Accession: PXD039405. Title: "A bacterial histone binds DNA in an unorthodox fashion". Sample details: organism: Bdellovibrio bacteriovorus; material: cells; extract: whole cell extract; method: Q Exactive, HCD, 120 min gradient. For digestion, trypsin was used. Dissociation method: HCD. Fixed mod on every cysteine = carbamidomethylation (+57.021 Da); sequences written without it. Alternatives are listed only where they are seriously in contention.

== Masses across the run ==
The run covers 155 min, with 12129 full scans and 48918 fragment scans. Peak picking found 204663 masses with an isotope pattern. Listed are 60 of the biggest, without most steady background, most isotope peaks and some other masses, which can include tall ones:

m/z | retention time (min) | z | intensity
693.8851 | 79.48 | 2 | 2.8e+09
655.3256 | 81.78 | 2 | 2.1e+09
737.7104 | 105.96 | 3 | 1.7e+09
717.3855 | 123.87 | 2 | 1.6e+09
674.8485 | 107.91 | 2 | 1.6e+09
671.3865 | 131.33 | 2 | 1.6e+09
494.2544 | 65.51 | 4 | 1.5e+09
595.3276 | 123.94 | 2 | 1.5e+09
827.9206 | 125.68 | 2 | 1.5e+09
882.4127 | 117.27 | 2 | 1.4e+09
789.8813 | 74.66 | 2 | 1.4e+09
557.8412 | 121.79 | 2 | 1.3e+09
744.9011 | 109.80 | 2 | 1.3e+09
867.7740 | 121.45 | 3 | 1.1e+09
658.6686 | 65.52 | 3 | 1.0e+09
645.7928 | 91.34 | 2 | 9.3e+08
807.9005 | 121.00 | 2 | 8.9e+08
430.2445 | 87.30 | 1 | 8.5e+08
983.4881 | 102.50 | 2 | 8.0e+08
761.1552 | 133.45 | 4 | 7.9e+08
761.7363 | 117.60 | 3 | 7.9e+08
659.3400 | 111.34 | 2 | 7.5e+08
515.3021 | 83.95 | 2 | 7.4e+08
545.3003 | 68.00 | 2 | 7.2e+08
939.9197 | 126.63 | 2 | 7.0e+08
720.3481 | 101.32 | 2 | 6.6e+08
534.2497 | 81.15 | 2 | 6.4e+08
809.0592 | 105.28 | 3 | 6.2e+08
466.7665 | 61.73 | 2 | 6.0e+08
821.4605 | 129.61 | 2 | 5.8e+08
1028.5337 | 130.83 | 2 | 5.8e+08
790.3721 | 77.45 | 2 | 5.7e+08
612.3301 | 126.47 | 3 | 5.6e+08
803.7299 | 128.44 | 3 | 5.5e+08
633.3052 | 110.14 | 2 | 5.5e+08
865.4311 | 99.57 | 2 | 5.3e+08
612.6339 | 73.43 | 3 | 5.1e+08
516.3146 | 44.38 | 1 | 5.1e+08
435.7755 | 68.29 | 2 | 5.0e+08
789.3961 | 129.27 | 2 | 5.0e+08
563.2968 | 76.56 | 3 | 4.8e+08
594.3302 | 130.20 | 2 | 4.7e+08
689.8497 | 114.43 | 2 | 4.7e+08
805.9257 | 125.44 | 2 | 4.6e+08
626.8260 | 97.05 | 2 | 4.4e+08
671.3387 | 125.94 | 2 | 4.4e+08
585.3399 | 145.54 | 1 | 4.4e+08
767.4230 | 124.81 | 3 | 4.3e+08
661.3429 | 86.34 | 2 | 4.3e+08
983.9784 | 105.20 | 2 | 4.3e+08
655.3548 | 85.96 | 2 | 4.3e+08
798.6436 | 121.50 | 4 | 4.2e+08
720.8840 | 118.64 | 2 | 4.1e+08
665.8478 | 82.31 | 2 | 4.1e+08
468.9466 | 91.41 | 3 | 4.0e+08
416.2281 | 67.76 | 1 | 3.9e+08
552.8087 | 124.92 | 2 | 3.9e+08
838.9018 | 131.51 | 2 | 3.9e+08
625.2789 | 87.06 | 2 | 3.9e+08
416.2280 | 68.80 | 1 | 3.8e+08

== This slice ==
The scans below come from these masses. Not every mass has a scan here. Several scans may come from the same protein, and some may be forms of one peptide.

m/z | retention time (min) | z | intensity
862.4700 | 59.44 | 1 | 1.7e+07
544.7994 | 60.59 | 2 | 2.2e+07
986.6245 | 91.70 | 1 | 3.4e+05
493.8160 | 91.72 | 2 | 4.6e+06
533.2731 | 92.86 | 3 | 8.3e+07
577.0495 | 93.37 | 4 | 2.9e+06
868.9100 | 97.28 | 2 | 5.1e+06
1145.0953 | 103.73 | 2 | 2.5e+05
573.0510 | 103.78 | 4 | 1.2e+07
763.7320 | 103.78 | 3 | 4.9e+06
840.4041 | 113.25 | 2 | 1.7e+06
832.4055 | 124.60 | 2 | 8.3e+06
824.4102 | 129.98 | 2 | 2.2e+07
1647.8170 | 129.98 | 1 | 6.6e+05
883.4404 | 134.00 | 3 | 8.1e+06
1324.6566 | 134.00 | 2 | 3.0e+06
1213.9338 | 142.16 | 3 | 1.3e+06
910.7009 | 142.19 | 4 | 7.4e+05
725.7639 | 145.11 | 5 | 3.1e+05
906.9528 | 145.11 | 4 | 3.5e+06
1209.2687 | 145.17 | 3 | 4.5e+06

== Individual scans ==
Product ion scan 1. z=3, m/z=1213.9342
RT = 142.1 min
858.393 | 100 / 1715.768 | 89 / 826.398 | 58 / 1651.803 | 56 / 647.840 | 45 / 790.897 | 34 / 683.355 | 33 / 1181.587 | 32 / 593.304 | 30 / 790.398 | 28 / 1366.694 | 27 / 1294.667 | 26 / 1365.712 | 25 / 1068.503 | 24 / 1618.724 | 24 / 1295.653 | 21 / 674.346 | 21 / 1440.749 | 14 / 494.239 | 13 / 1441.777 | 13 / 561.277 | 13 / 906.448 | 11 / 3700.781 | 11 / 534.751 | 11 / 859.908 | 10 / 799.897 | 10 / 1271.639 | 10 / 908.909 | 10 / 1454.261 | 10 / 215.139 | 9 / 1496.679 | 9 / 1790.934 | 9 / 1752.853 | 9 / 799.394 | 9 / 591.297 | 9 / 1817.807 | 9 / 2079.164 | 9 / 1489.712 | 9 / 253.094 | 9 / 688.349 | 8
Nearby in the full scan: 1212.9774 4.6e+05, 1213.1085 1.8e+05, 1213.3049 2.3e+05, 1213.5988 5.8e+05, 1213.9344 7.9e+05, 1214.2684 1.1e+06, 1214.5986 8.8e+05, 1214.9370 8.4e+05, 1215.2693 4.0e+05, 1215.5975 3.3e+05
Shortlist:
1) DHGALVTASTDLLAMTLLTPPGEWGADM(ox)VVGNSQR (very likely)
Protein: Glycine dehydrogenase (decarboxylating) (gcvP, Q6MPZ6)
Fragment ions:
y16++ 858.393
y16+ 1715.768
y16-CH4SO++ 826.398
b13++ 647.840
b16-H2O++ 13C 790.897
b14++ 683.355
b12+ 1181.587
b6+ 593.304
b16-H2O++ 790.398
b13+ 1294.667
b14+ 1365.712
b11+ 1068.503
y15+ 1618.724
b14-H2O++ 674.346
b5+ 494.239
y5+ 561.277
y8+ 906.448
b11++ 534.751
b16++ 13C 799.897
y17++ 908.909
internal-TL 215.139
b16++ 799.394
b12++ 591.297
b2+ 253.094

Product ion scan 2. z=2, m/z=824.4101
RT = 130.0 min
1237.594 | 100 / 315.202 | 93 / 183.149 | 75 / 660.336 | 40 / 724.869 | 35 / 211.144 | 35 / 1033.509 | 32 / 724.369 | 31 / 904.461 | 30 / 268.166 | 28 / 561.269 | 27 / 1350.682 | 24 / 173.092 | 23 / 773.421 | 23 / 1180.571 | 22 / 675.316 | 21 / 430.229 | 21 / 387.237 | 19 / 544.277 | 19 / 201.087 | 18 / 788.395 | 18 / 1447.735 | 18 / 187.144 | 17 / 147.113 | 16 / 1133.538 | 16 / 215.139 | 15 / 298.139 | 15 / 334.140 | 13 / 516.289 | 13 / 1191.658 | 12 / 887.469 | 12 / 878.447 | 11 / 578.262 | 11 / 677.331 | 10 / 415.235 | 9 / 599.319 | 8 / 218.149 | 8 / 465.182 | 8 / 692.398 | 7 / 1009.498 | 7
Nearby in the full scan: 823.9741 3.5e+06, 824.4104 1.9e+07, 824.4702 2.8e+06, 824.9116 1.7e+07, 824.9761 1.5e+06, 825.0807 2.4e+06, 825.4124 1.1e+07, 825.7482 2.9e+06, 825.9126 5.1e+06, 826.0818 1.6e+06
Shortlist:
1) AEPLGFEMIVMDPAK (near certain)
Protein: Glycine dehydrogenase (decarboxylating) (gcvP, Q6MPZ6)
Fragment ions:
y11+ 1237.594
y3+ 315.202
internal-PL-CO 183.149
y6+ 660.336
y13++ 13C 724.869
internal-PL 211.144
y9+ 1033.509
y13++ 724.369
y8+ 904.461
internal-PLG 268.166
y5+ 561.269
y12+ 1350.682
a2+ 173.092
y7+ 773.421
y10+ 1180.571
internal-PLGFEM 675.316
y4+ 430.229
internal-PLGFE 544.277
b2+ 201.087
y13+ 1447.735
y1+ 147.113
b3+ 298.139
internal-GFE 334.140
internal-PLGF 415.235
y2+ 218.149
internal-GFEM 465.182

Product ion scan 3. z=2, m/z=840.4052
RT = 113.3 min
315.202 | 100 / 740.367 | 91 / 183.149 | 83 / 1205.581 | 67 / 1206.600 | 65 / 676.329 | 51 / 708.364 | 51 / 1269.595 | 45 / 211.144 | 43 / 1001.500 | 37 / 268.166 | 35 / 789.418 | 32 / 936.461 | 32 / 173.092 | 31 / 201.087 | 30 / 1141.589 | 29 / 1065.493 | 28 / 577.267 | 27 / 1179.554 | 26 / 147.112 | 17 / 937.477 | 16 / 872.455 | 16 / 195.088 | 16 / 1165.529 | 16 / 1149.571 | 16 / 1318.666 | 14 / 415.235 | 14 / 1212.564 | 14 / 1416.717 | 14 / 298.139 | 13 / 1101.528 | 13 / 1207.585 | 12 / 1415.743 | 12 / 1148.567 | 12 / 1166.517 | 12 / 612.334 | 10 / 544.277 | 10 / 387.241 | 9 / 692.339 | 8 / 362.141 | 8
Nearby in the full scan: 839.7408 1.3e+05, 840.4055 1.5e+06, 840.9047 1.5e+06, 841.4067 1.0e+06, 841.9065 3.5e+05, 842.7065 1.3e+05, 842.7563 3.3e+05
Relative to scan 2, this peptide measures about 31.99 Da heavier. Recurring here: scan 2's b2+, b3+, y1+ and y3+. Shifted by that mass, divided by the ion's charge: scan 2's y8+ to 936.461, y9+ to 1065.493, y10+ to 1212.564, y11+ to 1269.595, y13++ to 740.367.
Shortlist:
1) AEPLGFEM(ox)IVM(ox)DPAK (near certain)
Protein: Glycine dehydrogenase (decarboxylating) (gcvP, Q6MPZ6)
Fragment ions:
y3+ 315.202
y13++ 740.367
internal-PL-CO 183.149
y11-CH4SO+ 1205.581
y6+ 676.329
y13-CH4SO++ 708.364
y11+ 1269.595
internal-PL 211.144
y9-CH4SO+ 1001.500
internal-PLG 268.166
y7+ 789.418
y8+ 936.461
a2+ 173.092
b2+ 201.087
y9+ 1065.493
y5+ 577.267
y1+ 147.112
y8-CH4SO+ 872.455
y10-CH4SO+ 13C 1149.571
y12-CH4SO+ 1318.666
internal-PLGF 415.235
y10+ 1212.564
b3+ 298.139
y10-CH4SO+ 1148.567
y6-CH4SO+ 612.334
internal-PLGFE 544.277
internal-VM(ox)D 362.141

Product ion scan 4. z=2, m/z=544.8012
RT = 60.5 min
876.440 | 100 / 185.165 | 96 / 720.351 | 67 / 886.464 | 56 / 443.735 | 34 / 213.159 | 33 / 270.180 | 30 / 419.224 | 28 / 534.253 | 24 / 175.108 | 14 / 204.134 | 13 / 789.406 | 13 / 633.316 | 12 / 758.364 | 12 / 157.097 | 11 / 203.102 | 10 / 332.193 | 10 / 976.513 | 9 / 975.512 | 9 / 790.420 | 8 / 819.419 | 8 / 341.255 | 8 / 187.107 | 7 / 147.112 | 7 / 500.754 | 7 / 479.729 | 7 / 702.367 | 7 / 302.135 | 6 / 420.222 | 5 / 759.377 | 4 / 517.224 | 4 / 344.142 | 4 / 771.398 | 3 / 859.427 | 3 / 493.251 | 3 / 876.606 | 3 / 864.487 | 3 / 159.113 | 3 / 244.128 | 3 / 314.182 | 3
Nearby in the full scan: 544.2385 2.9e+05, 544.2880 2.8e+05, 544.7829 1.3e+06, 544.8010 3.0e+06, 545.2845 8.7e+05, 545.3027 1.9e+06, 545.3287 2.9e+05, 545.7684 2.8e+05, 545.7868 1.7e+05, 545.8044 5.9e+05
Shortlist:
1) LVGVSVDSQGK (near certain)
Protein: Glycine dehydrogenase (decarboxylating) (gcvP, Q6MPZ6)
Fragment ions:
y9+ 876.440
a2+ 185.165
y7+ 720.351
b2+ 213.159
b3+ 270.180
y4+ 419.224
y5+ 534.253
y2+ 204.134
y6+ 633.316
internal-VG 157.097
y3+ 332.193
y10+ 13C 976.513
y10+ 975.512
y8+ 819.419
y2-NH3+ 187.107
y1+ 147.112
internal-SVD 302.135
y5-NH3+ 517.224
internal-GVS 244.128
y3-H2O+ 314.182

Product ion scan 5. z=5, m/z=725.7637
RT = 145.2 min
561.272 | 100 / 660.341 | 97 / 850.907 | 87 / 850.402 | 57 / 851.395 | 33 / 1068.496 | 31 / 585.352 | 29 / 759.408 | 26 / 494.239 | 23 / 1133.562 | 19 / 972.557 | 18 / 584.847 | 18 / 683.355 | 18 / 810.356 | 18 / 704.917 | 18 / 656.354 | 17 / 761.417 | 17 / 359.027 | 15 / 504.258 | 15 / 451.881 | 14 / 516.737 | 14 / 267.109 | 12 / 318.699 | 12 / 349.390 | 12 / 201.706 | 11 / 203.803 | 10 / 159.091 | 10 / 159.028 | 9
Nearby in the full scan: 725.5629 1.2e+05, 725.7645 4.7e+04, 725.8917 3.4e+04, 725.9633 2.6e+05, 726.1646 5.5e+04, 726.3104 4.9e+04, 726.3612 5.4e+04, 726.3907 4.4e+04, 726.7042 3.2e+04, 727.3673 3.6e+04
Shortlist:
1) DHGALVTASTDLLAMTLLTPPGEWGADMVVGNSQR via the M+1 peak (toss-up)
Protein: Glycine dehydrogenase (decarboxylating) (gcvP, Q6MPZ6), if the peptide is right
Fragment ions:
y5+ 561.272
y6+ 660.341
y16++ 13C 850.907
y16++ 850.402
b11+ 1068.496
y7+ 759.408
b5+ 494.239
b14++ 683.355
y4+ 504.258
immonium W 159.091

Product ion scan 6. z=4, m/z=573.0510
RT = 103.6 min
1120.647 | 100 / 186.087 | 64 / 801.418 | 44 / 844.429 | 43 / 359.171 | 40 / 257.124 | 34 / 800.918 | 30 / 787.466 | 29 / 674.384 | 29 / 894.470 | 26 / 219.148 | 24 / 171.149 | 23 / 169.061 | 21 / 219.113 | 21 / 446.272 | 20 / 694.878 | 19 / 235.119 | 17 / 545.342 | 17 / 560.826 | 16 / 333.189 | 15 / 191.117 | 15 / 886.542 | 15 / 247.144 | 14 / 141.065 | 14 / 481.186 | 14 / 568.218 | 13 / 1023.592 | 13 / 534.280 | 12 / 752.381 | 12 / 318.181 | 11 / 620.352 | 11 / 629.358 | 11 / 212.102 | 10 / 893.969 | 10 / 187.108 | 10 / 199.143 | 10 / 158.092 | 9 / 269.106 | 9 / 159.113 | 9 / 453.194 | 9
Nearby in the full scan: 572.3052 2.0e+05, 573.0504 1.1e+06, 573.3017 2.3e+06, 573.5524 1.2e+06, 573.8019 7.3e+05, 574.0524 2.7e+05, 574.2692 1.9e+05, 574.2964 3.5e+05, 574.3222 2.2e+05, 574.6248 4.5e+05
Shortlist:
1) ANAFVVSPDMHPHVIEVIGTR (near certain)
Protein: Glycine dehydrogenase (decarboxylating) (gcvP, Q6MPZ6)
Fragment ions:
y10+ 1120.647
b2+ 186.087
y14++ 13C 801.418
y15++ 844.429
b3+ 257.124
y14++ 800.918
y7+ 787.466
y6+ 674.384
internal-FV-CO 219.148
internal-VV-CO 171.149
b2-NH3+ 169.061
internal-AF 219.113
y4+ 446.272
y12++ 694.878
internal-HP 235.119
y5+ 545.342
y10++ 560.826
y3+ 333.189
internal-AF-CO 191.117
y8+ 886.542
internal-FV 247.144
internal-PDMH 481.186
y9+ 1023.592
y14+++ 534.280
y13++ 752.381
internal-AFV 318.181
y11-H2O++ 620.352
y11++ 629.358
y16++ 893.969
internal-VS 187.108
internal-VV 199.143
a2+ 158.092
internal-MH 269.106
internal-VS-CO 159.113

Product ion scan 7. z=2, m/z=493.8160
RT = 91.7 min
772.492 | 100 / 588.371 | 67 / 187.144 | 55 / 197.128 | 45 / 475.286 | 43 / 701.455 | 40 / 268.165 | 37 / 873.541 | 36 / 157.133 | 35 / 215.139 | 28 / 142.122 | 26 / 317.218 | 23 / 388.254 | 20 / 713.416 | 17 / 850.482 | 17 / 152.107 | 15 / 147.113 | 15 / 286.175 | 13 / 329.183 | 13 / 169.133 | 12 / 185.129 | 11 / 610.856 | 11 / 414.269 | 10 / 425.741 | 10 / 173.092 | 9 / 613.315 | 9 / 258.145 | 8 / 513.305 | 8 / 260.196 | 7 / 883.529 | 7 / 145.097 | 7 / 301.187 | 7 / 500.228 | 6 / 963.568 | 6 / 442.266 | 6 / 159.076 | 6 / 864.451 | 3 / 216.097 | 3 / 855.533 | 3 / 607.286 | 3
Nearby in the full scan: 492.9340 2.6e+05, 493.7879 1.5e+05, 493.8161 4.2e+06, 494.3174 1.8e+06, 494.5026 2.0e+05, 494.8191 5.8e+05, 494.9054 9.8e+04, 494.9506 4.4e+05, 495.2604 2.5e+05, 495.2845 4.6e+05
Shortlist:
1) LTAILSAGLK (near certain)
Protein: Glycine dehydrogenase (decarboxylating) (gcvP, Q6MPZ6)
Fragment ions:
y8+ 772.492
y6+ 588.371
a2+ 187.144
b2-H2O+ 197.128
y5+ 475.286
y7+ 701.455
b3-H2O+ 268.165
y9+ 873.541
internal-AI-CO 157.133
b2+ 215.139
y3+ 317.218
y4+ 388.254
y1+ 147.113
b3+ 286.175
internal-LSAG 329.183
internal-AI 185.129
internal-TA 173.092
y2+ 260.196
internal-TA-CO 145.097
internal-SA 159.076
internal-SAG 216.097
y9-H2O+ 855.533

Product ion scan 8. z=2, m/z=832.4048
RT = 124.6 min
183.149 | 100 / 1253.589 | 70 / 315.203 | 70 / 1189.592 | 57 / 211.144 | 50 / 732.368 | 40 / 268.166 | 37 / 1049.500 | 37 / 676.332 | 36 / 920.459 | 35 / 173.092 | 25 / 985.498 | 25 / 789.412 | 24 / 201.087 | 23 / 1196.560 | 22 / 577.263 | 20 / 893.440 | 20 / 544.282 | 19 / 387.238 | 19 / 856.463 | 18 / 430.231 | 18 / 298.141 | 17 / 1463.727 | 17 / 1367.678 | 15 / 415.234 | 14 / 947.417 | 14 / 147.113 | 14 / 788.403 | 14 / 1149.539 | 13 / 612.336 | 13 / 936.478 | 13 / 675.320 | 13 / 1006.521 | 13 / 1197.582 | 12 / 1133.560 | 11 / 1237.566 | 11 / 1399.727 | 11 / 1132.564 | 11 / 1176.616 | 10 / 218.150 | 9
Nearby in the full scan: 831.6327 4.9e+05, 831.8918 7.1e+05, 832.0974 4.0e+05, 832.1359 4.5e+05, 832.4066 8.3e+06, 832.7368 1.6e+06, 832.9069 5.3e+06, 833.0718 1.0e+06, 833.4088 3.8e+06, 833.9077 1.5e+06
Against scan 3, this peptide measures about 16.00 Da lighter. Shared peaks include that scan's b2+, b3+, y1+, y3+, y5+, y6+ and y7+. Moved by the same mass, divided by the ion's charge: scan 3's y8+ to 920.459, y9+ to 1049.500, y10+ to 1196.560, y11+ to 1253.589, y13++ to 732.368.
Shortlist:
1) AEPLGFEMIVM(ox)DPAK (near certain)
Protein: Glycine dehydrogenase (decarboxylating) (gcvP, Q6MPZ6)
Fragment ions:
internal-PL-CO 183.149
y11+ 1253.589
y3+ 315.203
y11-CH4SO+ 1189.592
internal-PL 211.144
y13++ 732.368
internal-PLG 268.166
y9+ 1049.500
y6+ 676.332
y8+ 920.459
a2+ 173.092
y9-CH4SO+ 985.498
y7+ 789.412
b2+ 201.087
y10+ 1196.560
y5+ 577.263
y8-CH4SO+ 856.463
y4+ 430.231
b3+ 298.141
y13+ 1463.727
internal-PLGF 415.234
y1+ 147.113
y6-CH4SO+ 612.336
internal-PLGFEM 675.320
y10-CH4SO+ 13C 1133.560
y13-CH4SO+ 1399.727
y10-CH4SO+ 1132.564
y2+ 218.150

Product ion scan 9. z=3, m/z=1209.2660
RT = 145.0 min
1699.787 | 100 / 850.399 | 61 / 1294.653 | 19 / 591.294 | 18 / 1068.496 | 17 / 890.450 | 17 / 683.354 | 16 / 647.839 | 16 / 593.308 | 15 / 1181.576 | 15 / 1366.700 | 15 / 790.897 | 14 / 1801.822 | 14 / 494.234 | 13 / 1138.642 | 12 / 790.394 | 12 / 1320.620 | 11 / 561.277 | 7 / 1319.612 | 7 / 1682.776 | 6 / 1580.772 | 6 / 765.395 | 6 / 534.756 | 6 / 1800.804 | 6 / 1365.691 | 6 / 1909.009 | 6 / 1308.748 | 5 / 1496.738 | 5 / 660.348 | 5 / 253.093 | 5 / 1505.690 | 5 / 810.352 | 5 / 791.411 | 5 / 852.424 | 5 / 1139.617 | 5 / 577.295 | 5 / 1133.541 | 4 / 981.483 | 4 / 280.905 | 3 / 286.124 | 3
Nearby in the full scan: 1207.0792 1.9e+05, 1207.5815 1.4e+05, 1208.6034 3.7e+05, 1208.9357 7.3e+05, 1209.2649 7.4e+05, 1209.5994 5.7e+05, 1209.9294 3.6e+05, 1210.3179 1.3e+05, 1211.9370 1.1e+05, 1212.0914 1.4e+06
Shortlist:
1) DHGALVTASTDLLAMTLLTPPGEWGADMVVGNSQR via the M+2 peak (near certain)
Protein: Glycine dehydrogenase (decarboxylating) (gcvP, Q6MPZ6)
Fragment ions:
y16+ 1699.787
y16++ 850.399
b13+ 1294.653
b12++ 591.294
b11+ 1068.496
y8+ 890.450
b14++ 683.354
b13++ 647.839
b6+ 593.308
b12+ 1181.576
b14+ 13C 1366.700
b16-H2O++ 13C 790.897
y17+ 13C 1801.822
b5+ 494.234
b16-H2O++ 790.394
y12+ 13C 1320.620
y5+ 561.277
y12+ 1319.612
y16-NH3+ 1682.776
b8+ 765.395
b11++ 534.756
y17+ 1800.804
b14+ 1365.691
b15+ 1496.738
y6+ 660.348
b2+ 253.093
y14+ 1505.690
b9+ 852.424
y11+ 1133.541

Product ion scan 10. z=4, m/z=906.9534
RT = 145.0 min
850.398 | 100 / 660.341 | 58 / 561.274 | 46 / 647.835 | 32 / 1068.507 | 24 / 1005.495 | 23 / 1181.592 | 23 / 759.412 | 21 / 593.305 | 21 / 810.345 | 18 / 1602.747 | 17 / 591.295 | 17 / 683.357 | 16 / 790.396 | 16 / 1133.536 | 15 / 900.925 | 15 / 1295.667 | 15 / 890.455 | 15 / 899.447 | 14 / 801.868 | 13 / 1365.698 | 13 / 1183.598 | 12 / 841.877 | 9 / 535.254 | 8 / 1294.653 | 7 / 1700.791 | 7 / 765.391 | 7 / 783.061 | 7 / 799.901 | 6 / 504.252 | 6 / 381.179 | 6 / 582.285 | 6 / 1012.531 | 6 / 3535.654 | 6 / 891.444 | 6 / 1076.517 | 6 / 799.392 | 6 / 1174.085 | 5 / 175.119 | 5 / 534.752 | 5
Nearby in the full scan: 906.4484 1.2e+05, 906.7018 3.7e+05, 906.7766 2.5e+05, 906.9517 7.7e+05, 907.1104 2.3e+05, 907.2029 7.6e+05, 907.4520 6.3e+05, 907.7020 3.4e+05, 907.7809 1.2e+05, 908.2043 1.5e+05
Shortlist:
1) DHGALVTASTDLLAMTLLTPPGEWGADMVVGNSQR via the M+1 peak (near certain)
Protein: Glycine dehydrogenase (decarboxylating) (gcvP, Q6MPZ6)
Fragment ions:
y16++ 850.398
y6+ 660.341
y5+ 561.274
b13++ 647.835
b11+ 1068.507
y9+ 1005.495
b12+ 1181.592
y7+ 759.412
b6+ 593.305
y15+ 1602.747
b12++ 591.295
b14++ 683.357
b16-H2O++ 790.396
y11+ 1133.536
y17++ 900.925
b13+ 13C 1295.667
y8+ 890.455
y15++ 801.868
b14+ 1365.698
y16-NH3++ 841.877
b11++ 13C 535.254
b13+ 1294.653
b8+ 765.391
y4+ 504.252
internal-PPGE 381.179
b12-H2O++ 582.285
y10+ 1076.517
b16++ 799.392
y1+ 175.119
b11++ 534.752

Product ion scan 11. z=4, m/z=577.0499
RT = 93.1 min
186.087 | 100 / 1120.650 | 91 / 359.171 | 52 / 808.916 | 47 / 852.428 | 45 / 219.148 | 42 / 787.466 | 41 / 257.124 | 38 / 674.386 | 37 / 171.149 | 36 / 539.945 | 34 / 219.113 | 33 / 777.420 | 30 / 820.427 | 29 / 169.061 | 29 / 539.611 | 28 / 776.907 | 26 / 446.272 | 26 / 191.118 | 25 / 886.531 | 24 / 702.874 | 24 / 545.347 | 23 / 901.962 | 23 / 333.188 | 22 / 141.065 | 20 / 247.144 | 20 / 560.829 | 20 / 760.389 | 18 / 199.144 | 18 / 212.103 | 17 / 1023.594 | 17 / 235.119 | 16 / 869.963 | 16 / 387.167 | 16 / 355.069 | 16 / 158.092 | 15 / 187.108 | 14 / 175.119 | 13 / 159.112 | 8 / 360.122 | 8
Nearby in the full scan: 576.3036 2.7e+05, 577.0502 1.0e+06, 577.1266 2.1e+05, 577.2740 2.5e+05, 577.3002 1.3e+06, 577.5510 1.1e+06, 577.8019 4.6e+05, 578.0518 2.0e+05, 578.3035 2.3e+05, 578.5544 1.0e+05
Against scan 6, the neutral mass is about 16.00 Da heavier. The peaks in common include scan 6's y4+, y5+, y6+, y7+, y8+, y9+, y10+ and y10++. Moved by the same mass, divided by the ion's charge: that scan's y12++ to 702.874, y13++ to 760.389, y14++ to 808.916, y14+++ to 539.611, y15++ to 852.428.
Shortlist:
1) ANAFVVSPDM(ox)HPHVIEVIGTR (near certain)
Protein: Glycine dehydrogenase (decarboxylating) (gcvP, Q6MPZ6)
Fragment ions:
b2+ 186.087
y10+ 1120.650
y14++ 808.916
y15++ 852.428
internal-FV-CO 219.148
y7+ 787.466
b3+ 257.124
y6+ 674.386
internal-VV-CO 171.149
y14+++ 13C 539.945
internal-AF 219.113
y15-CH4SO++ 820.427
b2-NH3+ 169.061
y14+++ 539.611
y4+ 446.272
internal-AF-CO 191.118
y8+ 886.531
y12++ 702.874
y5+ 545.347
y16++ 901.962
y3+ 333.188
internal-FV 247.144
y10++ 560.829
y13++ 760.389
internal-VV 199.144
y9+ 1023.594
internal-HP 235.119
y16-CH4SO++ 869.963
b4-NH3+ 387.167
a2+ 158.092
internal-VS 187.108
y1+ 175.119
internal-VS-CO 159.112
internal-PDM(ox) 360.122

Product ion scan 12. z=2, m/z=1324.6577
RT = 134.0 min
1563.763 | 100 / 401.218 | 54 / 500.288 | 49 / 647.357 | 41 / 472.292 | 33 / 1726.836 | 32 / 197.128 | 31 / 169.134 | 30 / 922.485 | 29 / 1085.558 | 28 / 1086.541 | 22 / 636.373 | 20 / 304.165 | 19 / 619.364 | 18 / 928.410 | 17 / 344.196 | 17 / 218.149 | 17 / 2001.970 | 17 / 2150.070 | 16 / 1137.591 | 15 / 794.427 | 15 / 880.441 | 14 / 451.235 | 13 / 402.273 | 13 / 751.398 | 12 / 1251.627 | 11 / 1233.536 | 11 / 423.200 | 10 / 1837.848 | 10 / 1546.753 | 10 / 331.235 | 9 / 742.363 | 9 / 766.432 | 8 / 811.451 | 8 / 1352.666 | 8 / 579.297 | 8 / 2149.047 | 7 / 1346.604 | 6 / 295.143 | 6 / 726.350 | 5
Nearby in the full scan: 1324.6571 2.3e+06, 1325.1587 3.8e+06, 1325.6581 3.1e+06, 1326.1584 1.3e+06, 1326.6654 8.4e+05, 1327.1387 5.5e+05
Shortlist:
1) PVFGVFFQYPNTNGTVEDYAAIAK (near certain)
Protein: Glycine dehydrogenase (decarboxylating) (gcvP, Q6MPZ6)
Fragment ions:
y15+ 1563.763
b4+ 401.218
b5+ 500.288
b6+ 647.357
a5+ 472.292
y16+ 1726.836
b2+ 197.128
a2+ 169.134
b8+ 922.485
b9+ 1085.558
y6+ 636.373
internal-VFG 304.165
a6+ 619.364
b3+ 344.196
y2+ 218.149
y18+ 2001.970
y11+ 1137.591
b7+ 794.427
y8+ 880.441
internal-FGVF 451.235
y4+ 402.273
y7+ 751.398
y12+ 1251.627
internal-FFQ 423.200
y17-NH3+ 1837.848
y15-NH3+ 1546.753
y3+ 331.235
a7+ 766.432
y13+ 1352.666
y19+ 2149.047
internal-FF 295.143

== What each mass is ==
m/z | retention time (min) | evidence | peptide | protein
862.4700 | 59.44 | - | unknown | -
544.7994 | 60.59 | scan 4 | LVGVSVDSQGK | gcvP
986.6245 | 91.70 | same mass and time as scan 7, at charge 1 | LTAILSAGLK | gcvP
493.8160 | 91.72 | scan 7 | LTAILSAGLK | gcvP
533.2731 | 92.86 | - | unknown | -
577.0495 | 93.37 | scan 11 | ANAFVVSPDM(ox)HPHVIEVIGTR | gcvP
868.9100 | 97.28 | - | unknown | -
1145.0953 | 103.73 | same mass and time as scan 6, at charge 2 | ANAFVVSPDMHPHVIEVIGTR | gcvP
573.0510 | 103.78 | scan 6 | ANAFVVSPDMHPHVIEVIGTR | gcvP
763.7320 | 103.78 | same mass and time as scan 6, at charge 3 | ANAFVVSPDMHPHVIEVIGTR | gcvP
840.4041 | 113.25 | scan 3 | AEPLGFEM(ox)IVM(ox)DPAK | gcvP
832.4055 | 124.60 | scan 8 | AEPLGFEMIVM(ox)DPAK | gcvP
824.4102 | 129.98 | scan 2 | AEPLGFEMIVMDPAK | gcvP
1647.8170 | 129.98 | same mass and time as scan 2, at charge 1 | AEPLGFEMIVMDPAK | gcvP
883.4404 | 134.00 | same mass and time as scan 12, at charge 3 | PVFGVFFQYPNTNGTVEDYAAIAK | gcvP
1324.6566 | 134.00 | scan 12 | PVFGVFFQYPNTNGTVEDYAAIAK | gcvP
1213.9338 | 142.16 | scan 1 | DHGALVTASTDLLAMTLLTPPGEWGADM(ox)VVGNSQR | gcvP
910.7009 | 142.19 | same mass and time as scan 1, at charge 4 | DHGALVTASTDLLAMTLLTPPGEWGADM(ox)VVGNSQR | gcvP
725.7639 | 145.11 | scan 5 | DHGALVTASTDLLAMTLLTPPGEWGADMVVGNSQR via the M+1 peak (uncertain) | gcvP, if the peptide is right
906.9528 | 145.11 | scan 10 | DHGALVTASTDLLAMTLLTPPGEWGADMVVGNSQR via the M+1 peak | gcvP
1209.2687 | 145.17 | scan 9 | DHGALVTASTDLLAMTLLTPPGEWGADMVVGNSQR via the M+2 peak | gcvP

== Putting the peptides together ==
- Scans 1, 2, 3, 4, 6, 7, 8, 9, 10, 11 and 12: 6 peptides of Glycine dehydrogenase (decarboxylating) (gcvP, Q6MPZ6). These scans cover residues 168-203, 209-232, 236-270, 299-309 and 365-374 of its 958 residues. Scan 5 may belong here too.